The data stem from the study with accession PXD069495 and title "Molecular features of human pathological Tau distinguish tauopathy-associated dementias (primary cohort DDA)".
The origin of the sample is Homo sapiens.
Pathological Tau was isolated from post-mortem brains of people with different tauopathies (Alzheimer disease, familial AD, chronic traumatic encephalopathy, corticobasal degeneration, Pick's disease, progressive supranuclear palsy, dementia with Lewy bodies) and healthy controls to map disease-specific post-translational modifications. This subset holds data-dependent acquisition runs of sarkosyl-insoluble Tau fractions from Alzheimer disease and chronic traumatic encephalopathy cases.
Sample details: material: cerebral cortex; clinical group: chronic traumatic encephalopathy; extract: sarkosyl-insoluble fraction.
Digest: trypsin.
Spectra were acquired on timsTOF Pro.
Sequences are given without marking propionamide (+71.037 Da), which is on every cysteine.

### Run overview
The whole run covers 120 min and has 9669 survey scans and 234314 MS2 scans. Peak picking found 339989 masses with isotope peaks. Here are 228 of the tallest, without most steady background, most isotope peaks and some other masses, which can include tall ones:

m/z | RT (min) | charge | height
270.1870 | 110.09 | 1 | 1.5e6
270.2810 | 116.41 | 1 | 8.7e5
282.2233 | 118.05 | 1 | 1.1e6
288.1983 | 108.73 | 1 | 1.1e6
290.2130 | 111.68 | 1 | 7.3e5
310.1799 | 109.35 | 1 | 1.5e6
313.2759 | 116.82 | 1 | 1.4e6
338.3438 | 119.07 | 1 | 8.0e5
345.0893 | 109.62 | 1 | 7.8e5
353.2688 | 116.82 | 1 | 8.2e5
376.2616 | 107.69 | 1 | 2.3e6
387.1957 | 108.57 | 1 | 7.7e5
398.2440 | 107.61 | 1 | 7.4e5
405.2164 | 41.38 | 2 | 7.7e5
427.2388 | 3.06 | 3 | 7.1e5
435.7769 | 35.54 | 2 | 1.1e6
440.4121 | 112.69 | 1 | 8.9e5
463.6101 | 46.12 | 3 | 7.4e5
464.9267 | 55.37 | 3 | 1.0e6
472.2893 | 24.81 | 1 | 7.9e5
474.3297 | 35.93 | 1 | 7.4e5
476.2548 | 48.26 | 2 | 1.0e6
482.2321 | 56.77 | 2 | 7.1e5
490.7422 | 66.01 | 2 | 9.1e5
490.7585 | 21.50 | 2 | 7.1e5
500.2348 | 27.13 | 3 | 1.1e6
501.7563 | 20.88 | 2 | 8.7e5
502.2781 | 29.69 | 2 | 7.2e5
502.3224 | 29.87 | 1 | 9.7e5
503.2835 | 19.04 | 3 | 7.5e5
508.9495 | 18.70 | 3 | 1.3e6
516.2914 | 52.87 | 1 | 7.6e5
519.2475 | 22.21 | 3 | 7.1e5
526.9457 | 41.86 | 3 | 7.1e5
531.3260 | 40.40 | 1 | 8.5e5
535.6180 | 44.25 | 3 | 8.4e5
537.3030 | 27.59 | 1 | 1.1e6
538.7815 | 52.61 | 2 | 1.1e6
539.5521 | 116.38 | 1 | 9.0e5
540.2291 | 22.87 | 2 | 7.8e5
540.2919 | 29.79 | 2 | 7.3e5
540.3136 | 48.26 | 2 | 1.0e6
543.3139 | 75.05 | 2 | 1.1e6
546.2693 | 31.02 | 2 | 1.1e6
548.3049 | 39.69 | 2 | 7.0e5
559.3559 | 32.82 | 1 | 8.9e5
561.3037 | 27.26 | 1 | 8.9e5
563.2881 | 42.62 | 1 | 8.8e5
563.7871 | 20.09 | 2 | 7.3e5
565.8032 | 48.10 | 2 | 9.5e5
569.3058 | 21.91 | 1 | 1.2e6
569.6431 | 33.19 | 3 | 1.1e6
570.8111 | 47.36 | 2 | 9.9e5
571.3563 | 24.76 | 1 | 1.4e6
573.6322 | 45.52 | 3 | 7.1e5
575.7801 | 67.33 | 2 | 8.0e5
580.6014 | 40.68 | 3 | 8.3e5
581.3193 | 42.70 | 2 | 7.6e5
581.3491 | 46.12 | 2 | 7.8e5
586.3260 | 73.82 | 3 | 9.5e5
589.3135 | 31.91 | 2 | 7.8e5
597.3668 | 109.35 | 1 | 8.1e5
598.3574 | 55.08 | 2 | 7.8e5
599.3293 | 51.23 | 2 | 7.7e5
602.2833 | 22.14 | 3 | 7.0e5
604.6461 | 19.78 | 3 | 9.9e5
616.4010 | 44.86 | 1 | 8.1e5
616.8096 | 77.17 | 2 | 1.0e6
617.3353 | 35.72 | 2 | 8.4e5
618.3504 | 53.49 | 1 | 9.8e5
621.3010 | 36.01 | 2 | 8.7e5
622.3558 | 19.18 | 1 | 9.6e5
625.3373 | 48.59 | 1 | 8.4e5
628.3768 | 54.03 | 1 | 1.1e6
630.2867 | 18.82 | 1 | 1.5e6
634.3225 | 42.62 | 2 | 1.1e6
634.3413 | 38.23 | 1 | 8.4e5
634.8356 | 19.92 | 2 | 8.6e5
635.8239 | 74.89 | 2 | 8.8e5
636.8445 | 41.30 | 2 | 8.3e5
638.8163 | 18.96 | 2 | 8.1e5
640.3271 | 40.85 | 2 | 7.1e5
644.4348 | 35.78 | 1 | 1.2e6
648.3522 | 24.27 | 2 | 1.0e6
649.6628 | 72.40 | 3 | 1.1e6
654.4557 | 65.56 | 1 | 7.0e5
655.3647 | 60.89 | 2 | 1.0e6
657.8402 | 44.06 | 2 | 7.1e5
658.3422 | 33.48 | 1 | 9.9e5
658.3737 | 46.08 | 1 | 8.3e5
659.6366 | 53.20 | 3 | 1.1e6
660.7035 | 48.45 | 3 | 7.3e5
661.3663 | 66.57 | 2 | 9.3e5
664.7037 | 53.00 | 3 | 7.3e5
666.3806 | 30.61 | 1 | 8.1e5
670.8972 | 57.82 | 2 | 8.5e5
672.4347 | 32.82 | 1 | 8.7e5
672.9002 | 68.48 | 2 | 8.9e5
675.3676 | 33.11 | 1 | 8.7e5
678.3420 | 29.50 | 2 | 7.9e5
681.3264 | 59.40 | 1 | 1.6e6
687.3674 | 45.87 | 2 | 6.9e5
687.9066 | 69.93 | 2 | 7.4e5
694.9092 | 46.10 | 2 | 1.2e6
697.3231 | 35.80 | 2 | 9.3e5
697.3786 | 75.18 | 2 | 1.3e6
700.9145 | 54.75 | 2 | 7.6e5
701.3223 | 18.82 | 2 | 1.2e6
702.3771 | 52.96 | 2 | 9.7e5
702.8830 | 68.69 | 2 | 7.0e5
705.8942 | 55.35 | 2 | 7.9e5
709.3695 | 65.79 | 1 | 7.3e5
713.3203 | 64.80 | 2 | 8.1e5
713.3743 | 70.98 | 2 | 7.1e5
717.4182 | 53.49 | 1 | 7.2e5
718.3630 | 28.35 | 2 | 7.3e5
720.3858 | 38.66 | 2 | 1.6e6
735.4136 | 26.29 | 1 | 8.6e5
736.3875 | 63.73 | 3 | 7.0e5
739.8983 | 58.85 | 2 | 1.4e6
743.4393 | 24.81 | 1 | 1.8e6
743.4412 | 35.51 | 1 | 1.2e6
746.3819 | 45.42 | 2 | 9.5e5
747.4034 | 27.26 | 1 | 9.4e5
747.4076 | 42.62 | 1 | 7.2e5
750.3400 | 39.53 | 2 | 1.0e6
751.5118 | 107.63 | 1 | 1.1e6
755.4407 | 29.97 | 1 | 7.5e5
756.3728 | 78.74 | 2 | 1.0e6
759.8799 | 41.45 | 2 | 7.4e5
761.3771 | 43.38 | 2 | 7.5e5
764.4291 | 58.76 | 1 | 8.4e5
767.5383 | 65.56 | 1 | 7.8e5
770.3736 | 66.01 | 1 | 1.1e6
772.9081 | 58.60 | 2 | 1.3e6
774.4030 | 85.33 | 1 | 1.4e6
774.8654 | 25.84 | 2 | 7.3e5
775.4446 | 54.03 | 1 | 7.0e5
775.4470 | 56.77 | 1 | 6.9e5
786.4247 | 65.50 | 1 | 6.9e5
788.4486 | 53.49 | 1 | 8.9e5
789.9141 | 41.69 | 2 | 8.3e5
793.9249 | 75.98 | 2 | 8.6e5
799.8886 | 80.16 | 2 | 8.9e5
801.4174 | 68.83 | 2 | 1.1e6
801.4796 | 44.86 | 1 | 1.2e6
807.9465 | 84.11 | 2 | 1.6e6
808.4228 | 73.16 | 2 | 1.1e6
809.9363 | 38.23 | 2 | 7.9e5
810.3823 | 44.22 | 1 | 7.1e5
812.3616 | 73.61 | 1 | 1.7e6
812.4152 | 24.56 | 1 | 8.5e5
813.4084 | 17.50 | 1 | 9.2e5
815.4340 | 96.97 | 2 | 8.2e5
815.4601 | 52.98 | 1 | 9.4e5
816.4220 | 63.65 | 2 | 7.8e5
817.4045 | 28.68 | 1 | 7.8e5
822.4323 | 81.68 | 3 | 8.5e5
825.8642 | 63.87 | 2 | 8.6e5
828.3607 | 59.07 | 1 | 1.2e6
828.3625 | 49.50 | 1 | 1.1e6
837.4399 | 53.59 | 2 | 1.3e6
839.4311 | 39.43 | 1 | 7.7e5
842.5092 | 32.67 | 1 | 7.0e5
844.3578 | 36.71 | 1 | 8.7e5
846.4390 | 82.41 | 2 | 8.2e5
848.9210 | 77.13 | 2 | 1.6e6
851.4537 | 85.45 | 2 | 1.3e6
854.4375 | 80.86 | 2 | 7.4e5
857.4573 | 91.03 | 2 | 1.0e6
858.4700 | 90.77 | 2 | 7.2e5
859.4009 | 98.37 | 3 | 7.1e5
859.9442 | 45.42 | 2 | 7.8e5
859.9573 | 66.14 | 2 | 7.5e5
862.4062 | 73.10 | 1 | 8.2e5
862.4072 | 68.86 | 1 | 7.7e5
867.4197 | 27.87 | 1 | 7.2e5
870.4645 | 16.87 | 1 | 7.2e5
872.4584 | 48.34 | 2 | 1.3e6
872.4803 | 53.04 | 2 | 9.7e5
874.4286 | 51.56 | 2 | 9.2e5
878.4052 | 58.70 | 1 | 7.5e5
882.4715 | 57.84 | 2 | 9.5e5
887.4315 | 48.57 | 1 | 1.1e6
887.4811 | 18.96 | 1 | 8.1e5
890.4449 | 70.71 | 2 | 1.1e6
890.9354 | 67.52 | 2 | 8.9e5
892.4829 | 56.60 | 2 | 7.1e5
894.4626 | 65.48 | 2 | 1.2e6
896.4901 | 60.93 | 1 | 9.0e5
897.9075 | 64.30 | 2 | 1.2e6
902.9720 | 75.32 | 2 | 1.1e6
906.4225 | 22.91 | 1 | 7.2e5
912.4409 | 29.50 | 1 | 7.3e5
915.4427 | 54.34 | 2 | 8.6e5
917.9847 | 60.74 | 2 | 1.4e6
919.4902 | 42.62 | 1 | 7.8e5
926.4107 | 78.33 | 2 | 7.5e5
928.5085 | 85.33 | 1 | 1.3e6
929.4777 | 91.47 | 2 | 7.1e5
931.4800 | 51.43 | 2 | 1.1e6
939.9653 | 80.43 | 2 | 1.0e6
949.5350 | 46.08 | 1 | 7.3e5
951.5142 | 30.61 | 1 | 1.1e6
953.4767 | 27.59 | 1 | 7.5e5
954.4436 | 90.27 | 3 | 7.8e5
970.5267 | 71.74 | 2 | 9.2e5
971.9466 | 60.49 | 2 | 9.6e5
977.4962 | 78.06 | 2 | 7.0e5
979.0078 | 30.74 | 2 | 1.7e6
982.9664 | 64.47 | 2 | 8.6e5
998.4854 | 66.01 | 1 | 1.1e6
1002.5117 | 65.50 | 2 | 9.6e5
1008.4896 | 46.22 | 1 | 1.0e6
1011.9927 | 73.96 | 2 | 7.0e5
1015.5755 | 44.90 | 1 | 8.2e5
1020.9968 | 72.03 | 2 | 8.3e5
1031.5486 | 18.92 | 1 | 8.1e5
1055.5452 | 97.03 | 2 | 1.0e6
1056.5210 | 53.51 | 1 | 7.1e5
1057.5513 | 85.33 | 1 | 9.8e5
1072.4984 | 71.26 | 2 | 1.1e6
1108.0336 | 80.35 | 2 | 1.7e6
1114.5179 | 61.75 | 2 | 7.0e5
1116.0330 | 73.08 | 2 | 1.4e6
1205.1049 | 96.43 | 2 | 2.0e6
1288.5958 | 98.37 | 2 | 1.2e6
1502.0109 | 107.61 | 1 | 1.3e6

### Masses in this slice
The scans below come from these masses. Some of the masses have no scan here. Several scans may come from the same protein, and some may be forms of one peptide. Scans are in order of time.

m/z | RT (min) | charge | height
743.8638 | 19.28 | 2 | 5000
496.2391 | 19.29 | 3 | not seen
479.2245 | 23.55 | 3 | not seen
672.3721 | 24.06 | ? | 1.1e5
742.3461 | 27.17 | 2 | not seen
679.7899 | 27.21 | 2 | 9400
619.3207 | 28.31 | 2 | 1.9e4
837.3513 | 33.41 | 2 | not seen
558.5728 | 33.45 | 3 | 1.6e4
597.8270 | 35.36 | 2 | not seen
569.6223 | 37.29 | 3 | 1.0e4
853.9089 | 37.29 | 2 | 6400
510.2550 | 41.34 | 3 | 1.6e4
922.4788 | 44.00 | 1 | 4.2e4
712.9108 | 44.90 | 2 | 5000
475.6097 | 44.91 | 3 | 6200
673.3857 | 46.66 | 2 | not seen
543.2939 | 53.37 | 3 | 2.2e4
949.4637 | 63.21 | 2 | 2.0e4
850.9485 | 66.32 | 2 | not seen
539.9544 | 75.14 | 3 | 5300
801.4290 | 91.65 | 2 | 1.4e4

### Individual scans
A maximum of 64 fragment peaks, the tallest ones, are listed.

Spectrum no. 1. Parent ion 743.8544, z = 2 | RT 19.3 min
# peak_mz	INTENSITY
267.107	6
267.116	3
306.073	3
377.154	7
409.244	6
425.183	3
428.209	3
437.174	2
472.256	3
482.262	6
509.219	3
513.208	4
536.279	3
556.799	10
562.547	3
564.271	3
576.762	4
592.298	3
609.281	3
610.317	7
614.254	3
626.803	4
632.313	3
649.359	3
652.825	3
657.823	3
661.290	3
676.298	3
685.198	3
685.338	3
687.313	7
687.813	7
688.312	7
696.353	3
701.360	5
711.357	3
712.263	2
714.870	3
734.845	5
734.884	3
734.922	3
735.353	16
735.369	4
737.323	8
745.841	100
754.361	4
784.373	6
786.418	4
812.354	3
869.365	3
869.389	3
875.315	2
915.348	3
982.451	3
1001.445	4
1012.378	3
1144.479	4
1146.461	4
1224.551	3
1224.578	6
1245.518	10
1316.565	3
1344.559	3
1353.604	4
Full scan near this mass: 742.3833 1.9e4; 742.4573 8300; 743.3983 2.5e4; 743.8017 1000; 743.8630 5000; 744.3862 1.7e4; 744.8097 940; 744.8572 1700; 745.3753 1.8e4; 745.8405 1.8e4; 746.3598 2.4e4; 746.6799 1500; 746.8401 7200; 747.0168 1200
Suggested sequence: LKTECGCQFTSK
Assignment confidence: 0.99
Close rivals: n/a
Protein: Cullin-3 (CUL3, Q13618)
Fragment annotation:
y4	482.262
y5	610.317
y6	784.373
y9	1144.479
y10	1245.518
y11 2+	687.313
b9 2+	576.762
y5-H2O	592.298
y10-H2O 2+	614.254
b6-H2O	685.338
p-H2O 2+	734.845
p-NH3 2+	735.353
y11 2+ 13C	687.813
y11 2+ 13C2	688.312

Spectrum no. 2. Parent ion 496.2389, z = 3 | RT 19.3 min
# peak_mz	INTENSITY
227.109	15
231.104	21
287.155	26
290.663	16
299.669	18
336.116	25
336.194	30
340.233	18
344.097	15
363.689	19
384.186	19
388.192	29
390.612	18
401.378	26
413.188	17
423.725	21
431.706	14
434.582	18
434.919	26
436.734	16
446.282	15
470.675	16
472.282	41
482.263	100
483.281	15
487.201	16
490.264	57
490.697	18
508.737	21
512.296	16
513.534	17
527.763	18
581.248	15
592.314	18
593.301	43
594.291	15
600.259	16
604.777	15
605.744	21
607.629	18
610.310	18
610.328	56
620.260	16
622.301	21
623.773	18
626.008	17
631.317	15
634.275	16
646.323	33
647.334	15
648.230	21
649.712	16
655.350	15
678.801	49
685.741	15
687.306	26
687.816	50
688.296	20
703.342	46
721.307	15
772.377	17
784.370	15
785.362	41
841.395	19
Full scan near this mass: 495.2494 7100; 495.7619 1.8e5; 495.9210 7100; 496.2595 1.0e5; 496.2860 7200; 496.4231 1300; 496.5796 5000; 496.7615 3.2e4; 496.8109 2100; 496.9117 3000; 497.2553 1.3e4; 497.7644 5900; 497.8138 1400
The same neutral mass as scan 1, at another charge and at about the same time. Recurring here: scan 1's y4, y5, y6 and y11 2+.
Suggested sequence: LKTECGCQFTSK
Assignment confidence: 0.99
Close rivals: n/a
Protein: Cullin-3 (CUL3, Q13618)
Fragment annotation:
y4	482.263
y5	610.328
y6	784.370
y7	841.395
y11 2+	687.306
b4	472.282
b5	646.323
b6	703.342
y5-H2O	592.314
y5-NH3	593.301
y11-NH3 2+	678.801

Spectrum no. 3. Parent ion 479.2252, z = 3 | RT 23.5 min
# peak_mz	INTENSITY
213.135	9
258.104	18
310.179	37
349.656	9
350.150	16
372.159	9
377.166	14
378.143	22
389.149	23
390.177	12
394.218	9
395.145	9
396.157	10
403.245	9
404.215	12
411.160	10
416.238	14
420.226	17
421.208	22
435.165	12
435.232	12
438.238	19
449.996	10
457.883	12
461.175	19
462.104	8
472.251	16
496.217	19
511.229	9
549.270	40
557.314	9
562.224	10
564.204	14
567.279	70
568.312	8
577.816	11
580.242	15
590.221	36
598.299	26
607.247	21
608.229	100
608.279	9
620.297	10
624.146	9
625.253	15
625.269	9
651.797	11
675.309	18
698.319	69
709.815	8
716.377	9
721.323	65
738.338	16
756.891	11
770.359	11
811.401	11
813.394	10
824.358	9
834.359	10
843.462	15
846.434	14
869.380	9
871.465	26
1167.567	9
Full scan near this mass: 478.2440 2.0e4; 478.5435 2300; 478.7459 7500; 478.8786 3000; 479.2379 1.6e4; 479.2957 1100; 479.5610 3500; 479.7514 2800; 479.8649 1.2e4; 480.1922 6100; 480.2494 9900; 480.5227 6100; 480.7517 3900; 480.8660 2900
Suggested sequence: QEHTELMEQYK
Assignment confidence: 0.99
Close rivals: n/a
Protein: Calcium-binding and coiled-coil domain-containing protein 1 (CALCOCO1, Q9P1Z2)
Fragment annotation:
y2	310.179
y3	438.238
y4	567.279
y5	698.319
y5 2+	349.656
y6	811.401
b2	258.104
b4	496.217
b5	625.253
b6	738.338
b7	869.380
y3-H2O	420.226
y3-NH3	421.208
y4-H2O	549.270
b3-NH3	378.143
b5-H2O	607.247
b5-NH3	608.229
b6-NH3	721.323
int. MEQ	389.149

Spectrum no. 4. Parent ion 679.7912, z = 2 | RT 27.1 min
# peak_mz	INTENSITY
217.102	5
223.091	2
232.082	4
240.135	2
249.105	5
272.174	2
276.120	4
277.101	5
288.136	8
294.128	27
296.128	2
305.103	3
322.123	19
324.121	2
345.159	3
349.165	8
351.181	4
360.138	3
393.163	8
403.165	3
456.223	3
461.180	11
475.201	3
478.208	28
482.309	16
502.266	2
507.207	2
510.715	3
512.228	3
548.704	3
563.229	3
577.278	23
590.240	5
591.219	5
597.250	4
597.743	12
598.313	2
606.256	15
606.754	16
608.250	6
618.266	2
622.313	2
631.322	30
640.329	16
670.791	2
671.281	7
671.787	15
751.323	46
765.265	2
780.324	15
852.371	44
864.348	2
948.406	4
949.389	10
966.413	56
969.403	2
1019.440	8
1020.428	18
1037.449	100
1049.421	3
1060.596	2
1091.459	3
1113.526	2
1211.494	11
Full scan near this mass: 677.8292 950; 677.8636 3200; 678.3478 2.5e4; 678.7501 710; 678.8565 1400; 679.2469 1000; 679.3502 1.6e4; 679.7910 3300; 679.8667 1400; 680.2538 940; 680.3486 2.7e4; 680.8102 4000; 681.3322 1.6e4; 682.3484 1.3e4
Suggested sequence: FCANTCVECR
Assignment confidence: 0.99
Close rivals: n/a
Protein: Four and a half LIM domains protein 1 (FHL1, Q13642)
Fragment annotation:
y2	349.165
y3	478.208
y4	577.278
y5	751.323
y6	852.371
y7	966.413
y8	1037.449
y9	1211.494
y9 2+	606.256
b2	322.123
b3	393.163
b4	507.207
b5	608.250
y3-NH3	461.180
y7-H2O	948.406
y7-NH3	949.389
y7-NH3 2+	475.201
y8-H2O	1019.440
y8-NH3	1020.428
y8-NH3 2+	510.715
y9-H2O 2+	597.250
y9-NH3 2+	597.743
b5-H2O	590.240
b5-NH3	591.219
b6-NH3	765.265
a2	294.128
int. CVE	403.165
y9 2+ 13C	606.754

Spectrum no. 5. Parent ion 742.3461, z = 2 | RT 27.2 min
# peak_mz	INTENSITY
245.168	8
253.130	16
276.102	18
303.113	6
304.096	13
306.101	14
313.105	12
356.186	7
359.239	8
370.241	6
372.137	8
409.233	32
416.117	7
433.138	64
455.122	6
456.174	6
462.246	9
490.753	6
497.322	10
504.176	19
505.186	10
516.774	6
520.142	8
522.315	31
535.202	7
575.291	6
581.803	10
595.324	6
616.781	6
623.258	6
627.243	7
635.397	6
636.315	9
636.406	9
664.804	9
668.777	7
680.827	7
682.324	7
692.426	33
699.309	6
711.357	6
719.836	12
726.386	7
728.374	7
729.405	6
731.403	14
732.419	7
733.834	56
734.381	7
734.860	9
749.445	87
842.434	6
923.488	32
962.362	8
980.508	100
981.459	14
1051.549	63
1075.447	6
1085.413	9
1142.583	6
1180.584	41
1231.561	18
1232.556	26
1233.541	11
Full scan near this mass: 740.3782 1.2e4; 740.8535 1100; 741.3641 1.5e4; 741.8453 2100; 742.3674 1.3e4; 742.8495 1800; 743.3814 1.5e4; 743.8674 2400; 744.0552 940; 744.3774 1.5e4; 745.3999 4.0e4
Suggested sequence: CEEAGCGGLLRPH
Assignment confidence: 0.99
Close rivals: n/a
Protein: NAD-dependent protein deacylase sirtuin-5, mitochondrial (SIRT5, Q9NXA8)
Fragment annotation:
y2	253.130
y3	409.233
y4	522.315
y5	635.397
y6	692.426
y7	749.445
y8	923.488
y8 2+	462.246
y9	980.508
y9 2+	490.753
y10	1051.549
y11	1180.584
b2	304.096
b3	433.138
b4	504.176
b9	962.362
b10	1075.447
b11	1231.561
b12 2+	664.804
y7-NH3	732.419
y11-H2O 2+	581.803
a2	276.102
p-NH3 2+	733.834
int. AGC	303.113
b11 13C	1232.556

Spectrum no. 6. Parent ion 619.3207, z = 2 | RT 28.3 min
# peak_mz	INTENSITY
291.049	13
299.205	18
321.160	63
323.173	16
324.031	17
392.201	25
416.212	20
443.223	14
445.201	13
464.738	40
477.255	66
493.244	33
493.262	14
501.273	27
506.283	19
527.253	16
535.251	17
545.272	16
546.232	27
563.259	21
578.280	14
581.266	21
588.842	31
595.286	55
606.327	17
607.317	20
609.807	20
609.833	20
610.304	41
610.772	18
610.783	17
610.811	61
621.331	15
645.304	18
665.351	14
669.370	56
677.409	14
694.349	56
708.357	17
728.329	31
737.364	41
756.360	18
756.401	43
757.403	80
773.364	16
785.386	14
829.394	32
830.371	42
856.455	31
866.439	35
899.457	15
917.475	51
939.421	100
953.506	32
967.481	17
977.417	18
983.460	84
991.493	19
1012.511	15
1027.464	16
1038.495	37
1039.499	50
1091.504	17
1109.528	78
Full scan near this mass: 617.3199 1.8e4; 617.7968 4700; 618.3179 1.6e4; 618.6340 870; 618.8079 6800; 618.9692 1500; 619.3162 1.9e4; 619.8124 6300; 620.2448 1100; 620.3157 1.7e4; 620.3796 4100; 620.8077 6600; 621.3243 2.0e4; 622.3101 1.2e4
Suggested sequence: KAVSDMLTACK
Assignment confidence: 0.99
Close rivals: n/a
Protein: Talin-2 (TLN2, Q9Y4G6)
Fragment annotation:
y2	321.160
y3	392.201
y4	493.244
y5	606.327
y6	737.364
y8	939.421
y9	1038.495
y10	1109.528
b3	299.205
b5	501.273
b9	917.475
b10	1091.504
b9-H2O	899.457
p-H2O 2+	610.304
p-NH3 2+	610.811

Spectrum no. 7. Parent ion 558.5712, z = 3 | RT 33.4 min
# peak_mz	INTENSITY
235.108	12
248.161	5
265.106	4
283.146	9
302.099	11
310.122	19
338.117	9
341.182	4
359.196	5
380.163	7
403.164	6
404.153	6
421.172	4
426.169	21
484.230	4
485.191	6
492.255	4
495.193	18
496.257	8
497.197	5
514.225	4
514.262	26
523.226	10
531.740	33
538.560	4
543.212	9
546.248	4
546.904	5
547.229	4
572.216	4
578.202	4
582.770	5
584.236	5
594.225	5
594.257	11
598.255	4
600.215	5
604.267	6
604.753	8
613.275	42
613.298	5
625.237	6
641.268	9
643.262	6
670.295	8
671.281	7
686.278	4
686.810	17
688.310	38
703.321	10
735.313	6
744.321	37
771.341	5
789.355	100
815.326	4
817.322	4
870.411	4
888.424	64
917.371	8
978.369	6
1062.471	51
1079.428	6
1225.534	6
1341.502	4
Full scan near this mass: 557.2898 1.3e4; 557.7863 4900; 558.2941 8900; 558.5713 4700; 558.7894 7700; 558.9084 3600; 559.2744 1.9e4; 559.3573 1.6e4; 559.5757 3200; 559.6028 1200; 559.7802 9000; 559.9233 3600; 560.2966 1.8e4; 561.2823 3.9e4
Suggested sequence: GEDFYCVTCHETK
Assignment confidence: 0.99
Close rivals: n/a
Protein: Four and a half LIM domains protein 1 (FHL1, Q13642)
Fragment annotation:
y2	248.161
y4	514.262
y5	688.310
y6	789.355
y7	888.424
y8	1062.471
y8 2+	531.740
y9	1225.534
y9 2+	613.275
y10 2+	686.810
y11 2+	744.321
b3	302.099
y3-H2O	359.196
y4-H2O	496.257
y5-H2O	670.295
y5-NH3	671.281
y6-H2O	771.341
y7-H2O	870.411
y8-NH3 2+	523.226
y9-H2O 2+	604.267
y9-NH3 2+	604.753
y11-H2O 2+	735.313
b5-H2O	594.225
int. YC-CO	310.122
int. YC	338.117
int. DFY	426.169
int. DFYC	600.215

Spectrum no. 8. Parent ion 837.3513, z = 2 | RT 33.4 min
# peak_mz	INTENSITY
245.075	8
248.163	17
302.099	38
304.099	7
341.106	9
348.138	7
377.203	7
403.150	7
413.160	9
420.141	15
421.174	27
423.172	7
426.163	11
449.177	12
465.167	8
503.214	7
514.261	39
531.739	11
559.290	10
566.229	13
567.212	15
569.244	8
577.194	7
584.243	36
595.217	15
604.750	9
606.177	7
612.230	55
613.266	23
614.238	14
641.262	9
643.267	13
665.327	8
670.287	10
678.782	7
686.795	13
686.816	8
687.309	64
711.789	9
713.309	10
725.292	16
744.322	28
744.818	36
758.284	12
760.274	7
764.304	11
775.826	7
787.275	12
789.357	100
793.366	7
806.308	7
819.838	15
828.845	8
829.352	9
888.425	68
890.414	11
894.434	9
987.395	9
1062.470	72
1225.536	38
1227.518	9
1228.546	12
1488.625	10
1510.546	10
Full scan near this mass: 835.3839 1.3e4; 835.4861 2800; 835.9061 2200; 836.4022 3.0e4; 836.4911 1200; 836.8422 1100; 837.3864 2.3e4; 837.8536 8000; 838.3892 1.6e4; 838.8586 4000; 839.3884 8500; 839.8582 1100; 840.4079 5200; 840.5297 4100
The same neutral mass as scan 7, at another charge and at about the same time. Shared peaks include that scan's y6, y7, y8, y8 2+, y9, y9 2+, y10 2+ and y11 2+.
Suggested sequence: GEDFYCVTCHETK
Assignment confidence: 0.99
Close rivals: n/a
Protein: Four and a half LIM domains protein 1 (FHL1, Q13642)
Fragment annotation:
y2	248.163
y3	377.203
y4	514.261
y6	789.357
y7	888.425
y8	1062.470
y8 2+	531.739
y9	1225.536
y9 2+	613.266
y10 2+	686.795
y11 2+	744.322
b3	302.099
b5	612.230
b12 2+	764.304
y5-H2O	670.287
y9-NH3 2+	604.750
p-NH3 2+	828.845
int. ED	245.075
int. TCH	413.160
int. DFY	426.163
y11 2+ 13C	744.818
p-NH3 2+ 13C	829.352

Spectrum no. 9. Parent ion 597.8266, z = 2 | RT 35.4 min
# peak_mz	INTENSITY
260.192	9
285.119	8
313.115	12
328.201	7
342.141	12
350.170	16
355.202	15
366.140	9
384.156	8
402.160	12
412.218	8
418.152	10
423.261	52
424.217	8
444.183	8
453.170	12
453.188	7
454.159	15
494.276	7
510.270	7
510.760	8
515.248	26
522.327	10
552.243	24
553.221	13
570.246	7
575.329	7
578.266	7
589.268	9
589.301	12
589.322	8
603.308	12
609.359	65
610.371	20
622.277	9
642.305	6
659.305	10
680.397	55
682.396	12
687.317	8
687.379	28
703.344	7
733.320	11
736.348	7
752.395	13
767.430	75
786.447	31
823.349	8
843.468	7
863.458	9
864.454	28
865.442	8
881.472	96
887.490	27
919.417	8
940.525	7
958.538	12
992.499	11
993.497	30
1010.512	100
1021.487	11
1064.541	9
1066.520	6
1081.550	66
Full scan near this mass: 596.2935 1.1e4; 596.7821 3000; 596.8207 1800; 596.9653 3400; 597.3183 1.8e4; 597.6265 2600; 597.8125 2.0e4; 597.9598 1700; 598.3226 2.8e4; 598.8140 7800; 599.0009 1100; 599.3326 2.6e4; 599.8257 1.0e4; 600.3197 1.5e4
Suggested sequence: LAENSASVYIK
Assignment confidence: 0.99
Close rivals: n/a
Protein: Cullin-3 (CUL3, Q13618)
Fragment annotation:
y3	423.261
y4	522.327
y5	609.359
y6	680.397
y7	767.430
y8	881.472
y9	1010.512
y10	1081.550
b5	515.248
y8-H2O	863.458
y8-NH3	864.454
y9-H2O	992.499
y9-NH3	993.497
p-NH3 2+	589.301
int. SVY	350.170
int. AENS	402.160

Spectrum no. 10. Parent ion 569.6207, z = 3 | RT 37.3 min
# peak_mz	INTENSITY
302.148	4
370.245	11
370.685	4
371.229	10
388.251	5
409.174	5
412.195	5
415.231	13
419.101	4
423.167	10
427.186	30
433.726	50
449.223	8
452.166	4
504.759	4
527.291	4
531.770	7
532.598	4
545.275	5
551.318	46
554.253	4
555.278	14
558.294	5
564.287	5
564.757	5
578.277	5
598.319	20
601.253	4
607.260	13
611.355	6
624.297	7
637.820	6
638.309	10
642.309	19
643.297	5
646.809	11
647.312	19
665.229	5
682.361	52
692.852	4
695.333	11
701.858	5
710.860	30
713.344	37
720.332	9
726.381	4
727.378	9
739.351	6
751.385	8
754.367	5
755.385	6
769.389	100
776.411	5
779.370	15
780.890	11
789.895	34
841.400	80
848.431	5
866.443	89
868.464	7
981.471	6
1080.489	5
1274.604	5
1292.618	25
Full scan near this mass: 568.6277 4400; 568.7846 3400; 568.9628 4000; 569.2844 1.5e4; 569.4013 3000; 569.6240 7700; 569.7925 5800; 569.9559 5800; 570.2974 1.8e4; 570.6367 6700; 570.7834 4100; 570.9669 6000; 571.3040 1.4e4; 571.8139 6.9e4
Suggested sequence: GAASKPVDDPSMYQLK
Assignment confidence: 0.99
Close rivals: n/a
Protein: Talin-2 (TLN2, Q9Y4G6)
Fragment annotation:
y3	388.251
y4	551.318
y5	682.361
y6	769.389
y7	866.443
y7 2+	433.726
y8	981.471
y11	1292.618
y11 2+	646.809
y12 2+	710.860
y13 2+	754.367
y14 2+	789.895
b5	415.231
b7	611.355
b8	726.381
b9	841.400
y3-H2O	370.245
y3-NH3	371.229
y6-H2O	751.385
y7-H2O	848.431
y11-H2O	1274.604
y11-NH3 2+	638.309
y12-H2O 2+	701.858
y14-H2O 2+	780.890
b9-H2O 2+	412.195
int. MYQ	423.167

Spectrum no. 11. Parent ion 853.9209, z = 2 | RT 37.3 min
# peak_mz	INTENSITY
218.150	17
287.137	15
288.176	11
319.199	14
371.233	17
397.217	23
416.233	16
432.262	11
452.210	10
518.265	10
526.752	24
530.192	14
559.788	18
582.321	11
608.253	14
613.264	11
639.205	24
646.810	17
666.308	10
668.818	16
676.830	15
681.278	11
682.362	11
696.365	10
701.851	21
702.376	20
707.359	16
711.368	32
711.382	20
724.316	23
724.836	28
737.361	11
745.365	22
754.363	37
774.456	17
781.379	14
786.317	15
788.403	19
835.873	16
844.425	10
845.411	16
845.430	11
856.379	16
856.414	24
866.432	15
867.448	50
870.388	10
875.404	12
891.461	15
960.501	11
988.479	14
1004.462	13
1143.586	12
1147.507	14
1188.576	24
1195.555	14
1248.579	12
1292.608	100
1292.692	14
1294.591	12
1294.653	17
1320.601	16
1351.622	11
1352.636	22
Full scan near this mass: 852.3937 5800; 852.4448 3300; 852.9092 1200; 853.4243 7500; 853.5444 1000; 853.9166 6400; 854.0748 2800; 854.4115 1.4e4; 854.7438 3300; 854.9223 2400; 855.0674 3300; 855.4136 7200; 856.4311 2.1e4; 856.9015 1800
The same neutral mass as scan 10, in a different charge state and at about the same time. Recurring here: scan 10's y5, y7, y11, y11 2+ and y13 2+.
Suggested sequence: GAASKPVDDPSMYQLK
Assignment confidence: 0.90
Close rivals: n/a
Protein: Talin-2 (TLN2, Q9Y4G6)
Fragment annotation:
y5	682.362
y7	866.432
y10	1195.555
y11	1292.608
y11 2+	646.810
y13 2+	754.363
b4	287.137
b14 2+	724.316
y3-NH3	371.233
y12-H2O 2+	701.851
y13-H2O 2+	745.365
y14-NH3 2+	781.379
b5-H2O	397.217
p-NH3 2+	845.411

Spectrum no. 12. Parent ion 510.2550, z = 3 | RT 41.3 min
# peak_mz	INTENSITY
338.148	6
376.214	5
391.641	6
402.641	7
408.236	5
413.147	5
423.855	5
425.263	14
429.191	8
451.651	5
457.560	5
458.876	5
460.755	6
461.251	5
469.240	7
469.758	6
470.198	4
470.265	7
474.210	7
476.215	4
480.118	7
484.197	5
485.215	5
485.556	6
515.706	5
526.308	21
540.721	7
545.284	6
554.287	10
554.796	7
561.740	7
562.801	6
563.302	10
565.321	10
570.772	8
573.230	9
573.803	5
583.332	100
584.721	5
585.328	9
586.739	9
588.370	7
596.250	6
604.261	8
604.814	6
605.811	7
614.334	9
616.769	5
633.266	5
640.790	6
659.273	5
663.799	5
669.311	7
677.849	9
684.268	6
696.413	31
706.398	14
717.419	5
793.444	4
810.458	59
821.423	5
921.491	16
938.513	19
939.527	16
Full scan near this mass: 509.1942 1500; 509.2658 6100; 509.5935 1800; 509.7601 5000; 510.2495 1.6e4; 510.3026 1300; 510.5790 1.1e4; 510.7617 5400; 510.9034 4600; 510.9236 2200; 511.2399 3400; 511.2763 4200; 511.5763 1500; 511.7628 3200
Suggested sequence: SSETWQNLGTLHR
Assignment confidence: 0.99
Close rivals: n/a
Protein: Putative protein-lysine deacylase ABHD14B (ABHD14B, Q96IU4)
Fragment annotation:
y3	425.263
y4	526.308
y5	583.332
y6	696.413
y7	810.458
y8	938.513
y8 2+	469.758
y9 2+	562.801
y11 2+	677.849
y3-NH3	408.236
y5-H2O	565.321
y7-NH3	793.444
y8-NH3	921.491
y8-H2O 2+	460.755
y8-NH3 2+	461.251
y9-NH3 2+	554.287
y10-NH3 2+	604.814
b5-H2O	573.230
b12-NH3 2+	669.311

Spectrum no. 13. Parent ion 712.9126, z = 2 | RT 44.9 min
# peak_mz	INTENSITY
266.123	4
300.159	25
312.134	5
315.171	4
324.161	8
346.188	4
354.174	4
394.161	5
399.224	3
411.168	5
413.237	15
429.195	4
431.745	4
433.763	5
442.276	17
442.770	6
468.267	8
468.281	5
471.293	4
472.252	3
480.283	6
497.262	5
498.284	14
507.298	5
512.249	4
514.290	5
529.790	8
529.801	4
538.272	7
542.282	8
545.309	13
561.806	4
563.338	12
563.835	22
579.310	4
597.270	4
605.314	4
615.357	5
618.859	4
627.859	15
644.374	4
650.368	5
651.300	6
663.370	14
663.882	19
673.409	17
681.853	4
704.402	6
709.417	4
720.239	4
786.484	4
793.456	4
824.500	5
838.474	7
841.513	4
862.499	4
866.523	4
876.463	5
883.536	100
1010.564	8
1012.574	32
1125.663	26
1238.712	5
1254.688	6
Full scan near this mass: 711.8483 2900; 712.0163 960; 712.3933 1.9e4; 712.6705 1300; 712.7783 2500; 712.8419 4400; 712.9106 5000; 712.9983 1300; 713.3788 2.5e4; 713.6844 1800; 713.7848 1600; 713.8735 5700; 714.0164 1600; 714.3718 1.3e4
Suggested sequence: VAELEPLKEQLR
Assignment confidence: 0.99
Close rivals: n/a
Protein: Calcium-binding and coiled-coil domain-containing protein 1 (CALCOCO1, Q9P1Z2)
Fragment annotation:
y4	545.309
y5	673.409
y6	786.484
y7	883.536
y7 2+	442.276
y8	1012.574
y9	1125.663
y9 2+	563.338
y10	1254.688
y10 2+	627.859
y11 2+	663.370
b3	300.159
b4	413.237
b5	542.282
y7-NH3	866.523
y7-NH3 2+	433.763
y8-NH3 2+	498.284
y10-H2O 2+	618.859
b8-H2O	862.499
a5	514.290
p-NH3 2+	704.402
int. EPLK	468.281

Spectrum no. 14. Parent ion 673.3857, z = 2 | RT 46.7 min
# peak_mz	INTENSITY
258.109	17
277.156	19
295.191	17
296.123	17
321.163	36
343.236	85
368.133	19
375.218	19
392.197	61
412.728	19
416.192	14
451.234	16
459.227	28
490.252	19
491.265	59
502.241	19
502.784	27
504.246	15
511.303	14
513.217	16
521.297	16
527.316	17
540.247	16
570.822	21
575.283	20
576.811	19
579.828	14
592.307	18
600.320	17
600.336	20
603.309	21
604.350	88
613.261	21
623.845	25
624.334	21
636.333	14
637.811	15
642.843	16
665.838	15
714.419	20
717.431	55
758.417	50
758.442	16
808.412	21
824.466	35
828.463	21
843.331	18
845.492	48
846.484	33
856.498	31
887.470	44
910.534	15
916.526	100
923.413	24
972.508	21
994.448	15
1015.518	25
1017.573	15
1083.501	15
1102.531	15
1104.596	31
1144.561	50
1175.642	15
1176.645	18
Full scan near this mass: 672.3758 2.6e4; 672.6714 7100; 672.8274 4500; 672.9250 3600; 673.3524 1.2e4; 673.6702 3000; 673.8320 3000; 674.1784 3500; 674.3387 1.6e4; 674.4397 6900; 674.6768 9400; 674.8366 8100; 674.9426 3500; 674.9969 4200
Suggested sequence: VAASTAQLLVACK
Assignment confidence: 0.99
Close rivals: n/a
Protein: Talin-2 (TLN2, Q9Y4G6) (or a close relative)
Fragment annotation:
y2	321.163
y3	392.197
y4	491.265
y5	604.350
y6	717.431
y7	845.492
y8	916.526
y9	1017.573
y10	1104.596
y11	1175.642
y12 2+	623.845
y7-NH3	828.463
y11 13C	1176.645

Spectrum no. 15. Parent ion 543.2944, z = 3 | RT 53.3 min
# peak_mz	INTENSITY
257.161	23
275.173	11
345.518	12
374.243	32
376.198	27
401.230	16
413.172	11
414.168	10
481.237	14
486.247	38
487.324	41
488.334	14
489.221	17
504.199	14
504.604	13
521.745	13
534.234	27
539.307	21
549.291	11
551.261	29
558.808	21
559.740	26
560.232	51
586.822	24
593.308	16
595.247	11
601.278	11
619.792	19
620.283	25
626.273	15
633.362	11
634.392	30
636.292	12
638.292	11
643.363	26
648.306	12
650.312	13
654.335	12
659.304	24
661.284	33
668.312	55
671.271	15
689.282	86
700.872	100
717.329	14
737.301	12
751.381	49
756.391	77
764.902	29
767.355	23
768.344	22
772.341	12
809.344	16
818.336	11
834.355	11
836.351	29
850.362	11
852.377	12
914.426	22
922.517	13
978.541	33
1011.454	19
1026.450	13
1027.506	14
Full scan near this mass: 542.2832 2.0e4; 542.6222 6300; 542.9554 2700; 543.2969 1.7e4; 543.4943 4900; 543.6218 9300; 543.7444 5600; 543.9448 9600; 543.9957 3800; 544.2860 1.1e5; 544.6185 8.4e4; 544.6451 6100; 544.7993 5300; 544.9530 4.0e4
Suggested sequence: VQDLGHGCIFLVQK
Assignment confidence: 0.99
Close rivals: n/a
Protein: Talin-2 (TLN2, Q9Y4G6)
Fragment annotation:
y2	275.173
y3	374.243
y4	487.324
y5	634.392
y8	978.541
y10 2+	586.822
y11 2+	643.363
y12 2+	700.872
y13 2+	764.902
y2-H2O	257.161
y13-NH3 2+	756.391
b9-NH3 2+	489.221

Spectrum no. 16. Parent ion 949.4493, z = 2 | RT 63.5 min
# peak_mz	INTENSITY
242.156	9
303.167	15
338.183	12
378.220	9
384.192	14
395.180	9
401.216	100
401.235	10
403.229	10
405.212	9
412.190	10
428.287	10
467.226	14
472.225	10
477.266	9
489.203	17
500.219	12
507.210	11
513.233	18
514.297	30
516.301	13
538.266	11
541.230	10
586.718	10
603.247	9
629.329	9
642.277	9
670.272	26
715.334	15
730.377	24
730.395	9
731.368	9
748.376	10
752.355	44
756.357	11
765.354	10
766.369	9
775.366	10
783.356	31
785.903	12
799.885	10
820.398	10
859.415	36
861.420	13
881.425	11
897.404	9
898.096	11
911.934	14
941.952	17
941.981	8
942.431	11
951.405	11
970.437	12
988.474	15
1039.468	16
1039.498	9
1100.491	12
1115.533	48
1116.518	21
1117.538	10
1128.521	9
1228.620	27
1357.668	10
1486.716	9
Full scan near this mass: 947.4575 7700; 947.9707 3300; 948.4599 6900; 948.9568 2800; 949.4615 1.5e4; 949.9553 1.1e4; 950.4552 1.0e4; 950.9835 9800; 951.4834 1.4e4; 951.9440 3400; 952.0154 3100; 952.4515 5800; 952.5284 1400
Suggested sequence: YTFEEIQQETDIPER
Assignment confidence: 0.99
Close rivals: n/a
Protein: Cullin-3 (CUL3, Q13618)
Fragment annotation:
y3	401.216
y4	514.297
y5	629.329
y6	730.377
y7	859.415
y9	1115.533
y10	1228.620
y11	1357.668
y12	1486.716
b3	412.190
b4	541.230
b5	670.272
b6	783.356
b8	1039.468
y8-NH3	970.437
b6-H2O	765.354
a3	384.192
a4	513.233
a5	642.277
int. TFEE	507.210

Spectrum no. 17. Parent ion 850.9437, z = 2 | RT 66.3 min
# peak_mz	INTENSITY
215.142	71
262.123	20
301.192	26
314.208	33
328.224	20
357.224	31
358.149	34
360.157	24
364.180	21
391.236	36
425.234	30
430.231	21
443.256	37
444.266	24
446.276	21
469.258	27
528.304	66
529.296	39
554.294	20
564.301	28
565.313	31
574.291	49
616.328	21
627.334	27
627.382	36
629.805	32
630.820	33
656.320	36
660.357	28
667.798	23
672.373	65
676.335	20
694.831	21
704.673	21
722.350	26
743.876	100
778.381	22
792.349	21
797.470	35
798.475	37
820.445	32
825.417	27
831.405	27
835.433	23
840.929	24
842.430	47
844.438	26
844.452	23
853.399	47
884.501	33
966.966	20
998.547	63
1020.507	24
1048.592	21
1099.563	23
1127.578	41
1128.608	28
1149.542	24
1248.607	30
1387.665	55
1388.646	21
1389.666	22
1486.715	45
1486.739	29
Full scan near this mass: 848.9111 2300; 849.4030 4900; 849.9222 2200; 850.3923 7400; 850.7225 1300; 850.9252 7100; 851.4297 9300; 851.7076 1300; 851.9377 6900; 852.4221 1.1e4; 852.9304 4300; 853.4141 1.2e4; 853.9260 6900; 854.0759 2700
Suggested sequence: TIVEMENSGLVHMLK
Assignment confidence: 0.99
Close rivals: n/a
Protein: Cullin-3 (CUL3, Q13618)
Fragment annotation:
y3	391.236
y4	528.304
y7	797.470
y8	884.501
y9	998.547
y10	1127.578
y10 2+	564.301
y11 2+	629.805
y12	1387.665
y13	1486.739
y13 2+	743.876
b2	215.142
b3	314.208
b4	443.256
b5	574.291
b4-H2O	425.234
p-NH3 2+	842.430
int. VEM	360.157

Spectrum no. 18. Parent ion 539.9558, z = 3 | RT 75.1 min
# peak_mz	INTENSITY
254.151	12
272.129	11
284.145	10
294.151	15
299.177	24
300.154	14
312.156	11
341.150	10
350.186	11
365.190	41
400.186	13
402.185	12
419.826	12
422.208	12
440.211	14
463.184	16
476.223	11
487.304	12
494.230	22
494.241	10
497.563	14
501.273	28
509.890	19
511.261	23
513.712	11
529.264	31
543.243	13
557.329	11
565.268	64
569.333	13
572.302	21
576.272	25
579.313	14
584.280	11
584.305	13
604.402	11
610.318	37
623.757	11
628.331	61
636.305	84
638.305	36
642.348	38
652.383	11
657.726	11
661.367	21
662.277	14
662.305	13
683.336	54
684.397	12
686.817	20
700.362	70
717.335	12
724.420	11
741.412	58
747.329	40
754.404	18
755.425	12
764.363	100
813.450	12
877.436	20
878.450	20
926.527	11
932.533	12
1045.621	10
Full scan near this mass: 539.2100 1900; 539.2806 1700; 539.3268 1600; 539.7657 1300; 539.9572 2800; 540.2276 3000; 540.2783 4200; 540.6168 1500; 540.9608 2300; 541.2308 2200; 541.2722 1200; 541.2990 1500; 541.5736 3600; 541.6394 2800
Suggested sequence: VAGAVTELIQAAEAM[Oxidation]K
Assignment confidence: 0.99
Close rivals: n/a
Protein: Talin-2 (TLN2, Q9Y4G6)
Fragment annotation:
y2	294.151
y3	365.190
y4	494.230
y5	565.268
y6	636.305
y7	764.363
y8	877.436
b4	299.177
b7	628.331
b8	741.412
y4-H2O	476.223
y7-CH4SO	700.362
y7-NH3	747.329
y8-CH4SO	813.450
b7-H2O	610.318
int. QAAE	400.186

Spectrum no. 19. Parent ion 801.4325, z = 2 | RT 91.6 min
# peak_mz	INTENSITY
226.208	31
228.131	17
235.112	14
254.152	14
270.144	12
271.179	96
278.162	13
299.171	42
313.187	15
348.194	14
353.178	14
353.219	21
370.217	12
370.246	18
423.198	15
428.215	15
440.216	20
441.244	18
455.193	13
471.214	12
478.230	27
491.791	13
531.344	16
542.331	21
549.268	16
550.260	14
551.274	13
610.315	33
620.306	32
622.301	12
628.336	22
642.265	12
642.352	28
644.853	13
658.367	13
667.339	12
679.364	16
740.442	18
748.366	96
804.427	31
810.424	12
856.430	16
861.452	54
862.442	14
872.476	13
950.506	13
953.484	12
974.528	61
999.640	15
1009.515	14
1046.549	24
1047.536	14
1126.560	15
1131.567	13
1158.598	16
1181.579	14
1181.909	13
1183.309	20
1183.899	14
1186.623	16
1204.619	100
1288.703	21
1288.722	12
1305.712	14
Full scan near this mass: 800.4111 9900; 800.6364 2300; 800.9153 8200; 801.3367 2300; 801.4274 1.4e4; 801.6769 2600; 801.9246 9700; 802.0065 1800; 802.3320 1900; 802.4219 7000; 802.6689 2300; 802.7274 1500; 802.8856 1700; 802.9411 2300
Relative to scan 18, this peptide measures about 16.00 Da lighter. Recurring here: scan 18's b4 and b7. Shifted by that mass: that scan's y4 to 478.230, y5 to 549.268, y6 to 620.306, y7 to 748.366, y8 to 861.452.
Suggested sequence: VAGAVTELIQAAEAMK
Assignment confidence: 0.99
Close rivals: n/a
Protein: Talin-2 (TLN2, Q9Y4G6)
Fragment annotation:
y4	478.230
y5	549.268
y6	620.306
y7	748.366
y8	861.452
y9	974.528
y11	1204.619
b3	228.131
b4	299.171
b7	628.336
y11-H2O	1186.623
y13-NH3 2+	679.364
b7-H2O	610.315
int. IQA	313.187

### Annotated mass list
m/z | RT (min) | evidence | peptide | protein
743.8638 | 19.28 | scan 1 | LKTECGCQFTSK | CUL3
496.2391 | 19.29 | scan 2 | LKTECGCQFTSK | CUL3
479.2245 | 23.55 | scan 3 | QEHTELMEQYK | CALCOCO1
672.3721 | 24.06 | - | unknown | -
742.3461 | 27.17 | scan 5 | CEEAGCGGLLRPH | SIRT5
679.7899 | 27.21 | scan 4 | FCANTCVECR | FHL1
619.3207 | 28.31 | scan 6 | KAVSDMLTACK | TLN2
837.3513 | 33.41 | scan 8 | GEDFYCVTCHETK | FHL1
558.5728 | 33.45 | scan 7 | GEDFYCVTCHETK | FHL1
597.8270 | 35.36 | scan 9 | LAENSASVYIK | CUL3
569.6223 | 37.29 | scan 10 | GAASKPVDDPSMYQLK | TLN2
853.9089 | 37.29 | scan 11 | GAASKPVDDPSMYQLK | TLN2
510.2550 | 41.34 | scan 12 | SSETWQNLGTLHR | ABHD14B
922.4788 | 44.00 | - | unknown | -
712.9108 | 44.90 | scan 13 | VAELEPLKEQLR | CALCOCO1
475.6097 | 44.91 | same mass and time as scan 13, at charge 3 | VAELEPLKEQLR | CALCOCO1
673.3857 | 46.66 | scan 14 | VAASTAQLLVACK | TLN2 (or a close relative)
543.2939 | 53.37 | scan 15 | VQDLGHGCIFLVQK | TLN2
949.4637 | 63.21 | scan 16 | YTFEEIQQETDIPER | CUL3
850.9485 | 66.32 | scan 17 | TIVEMENSGLVHMLK | CUL3
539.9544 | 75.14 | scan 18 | VAGAVTELIQAAEAM[Oxidation]K | TLN2
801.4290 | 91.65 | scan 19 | VAGAVTELIQAAEAMK | TLN2

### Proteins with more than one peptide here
- Scans 1, 2, 9, 16 and 17: 4 peptides of Cullin-3 (CUL3, Q13618). These scans cover residues 225-235, 275-289, 458-469 and 611-625 of its 768 residues.
- Scans 3 and 13: 2 peptides of Calcium-binding and coiled-coil domain-containing protein 1 (CALCOCO1, Q9P1Z2). These scans cover residues 193-203 and 335-346 of its 691 residues.
- Scans 4, 7 and 8: 2 peptides of Four and a half LIM domains protein 1 (FHL1, Q13642). These scans cover residues 35-44 and 145-157 of its 323 residues.
- Scans 6, 10, 11, 14, 15, 18 and 19: 5 peptides of Talin-2 (TLN2, Q9Y4G6). These scans cover residues 1921-1934, 2101-2116, 2211-2221, 2277-2292 and 2432-2444 of its 2542 residues. 1 of the peptides could also come from a close relative.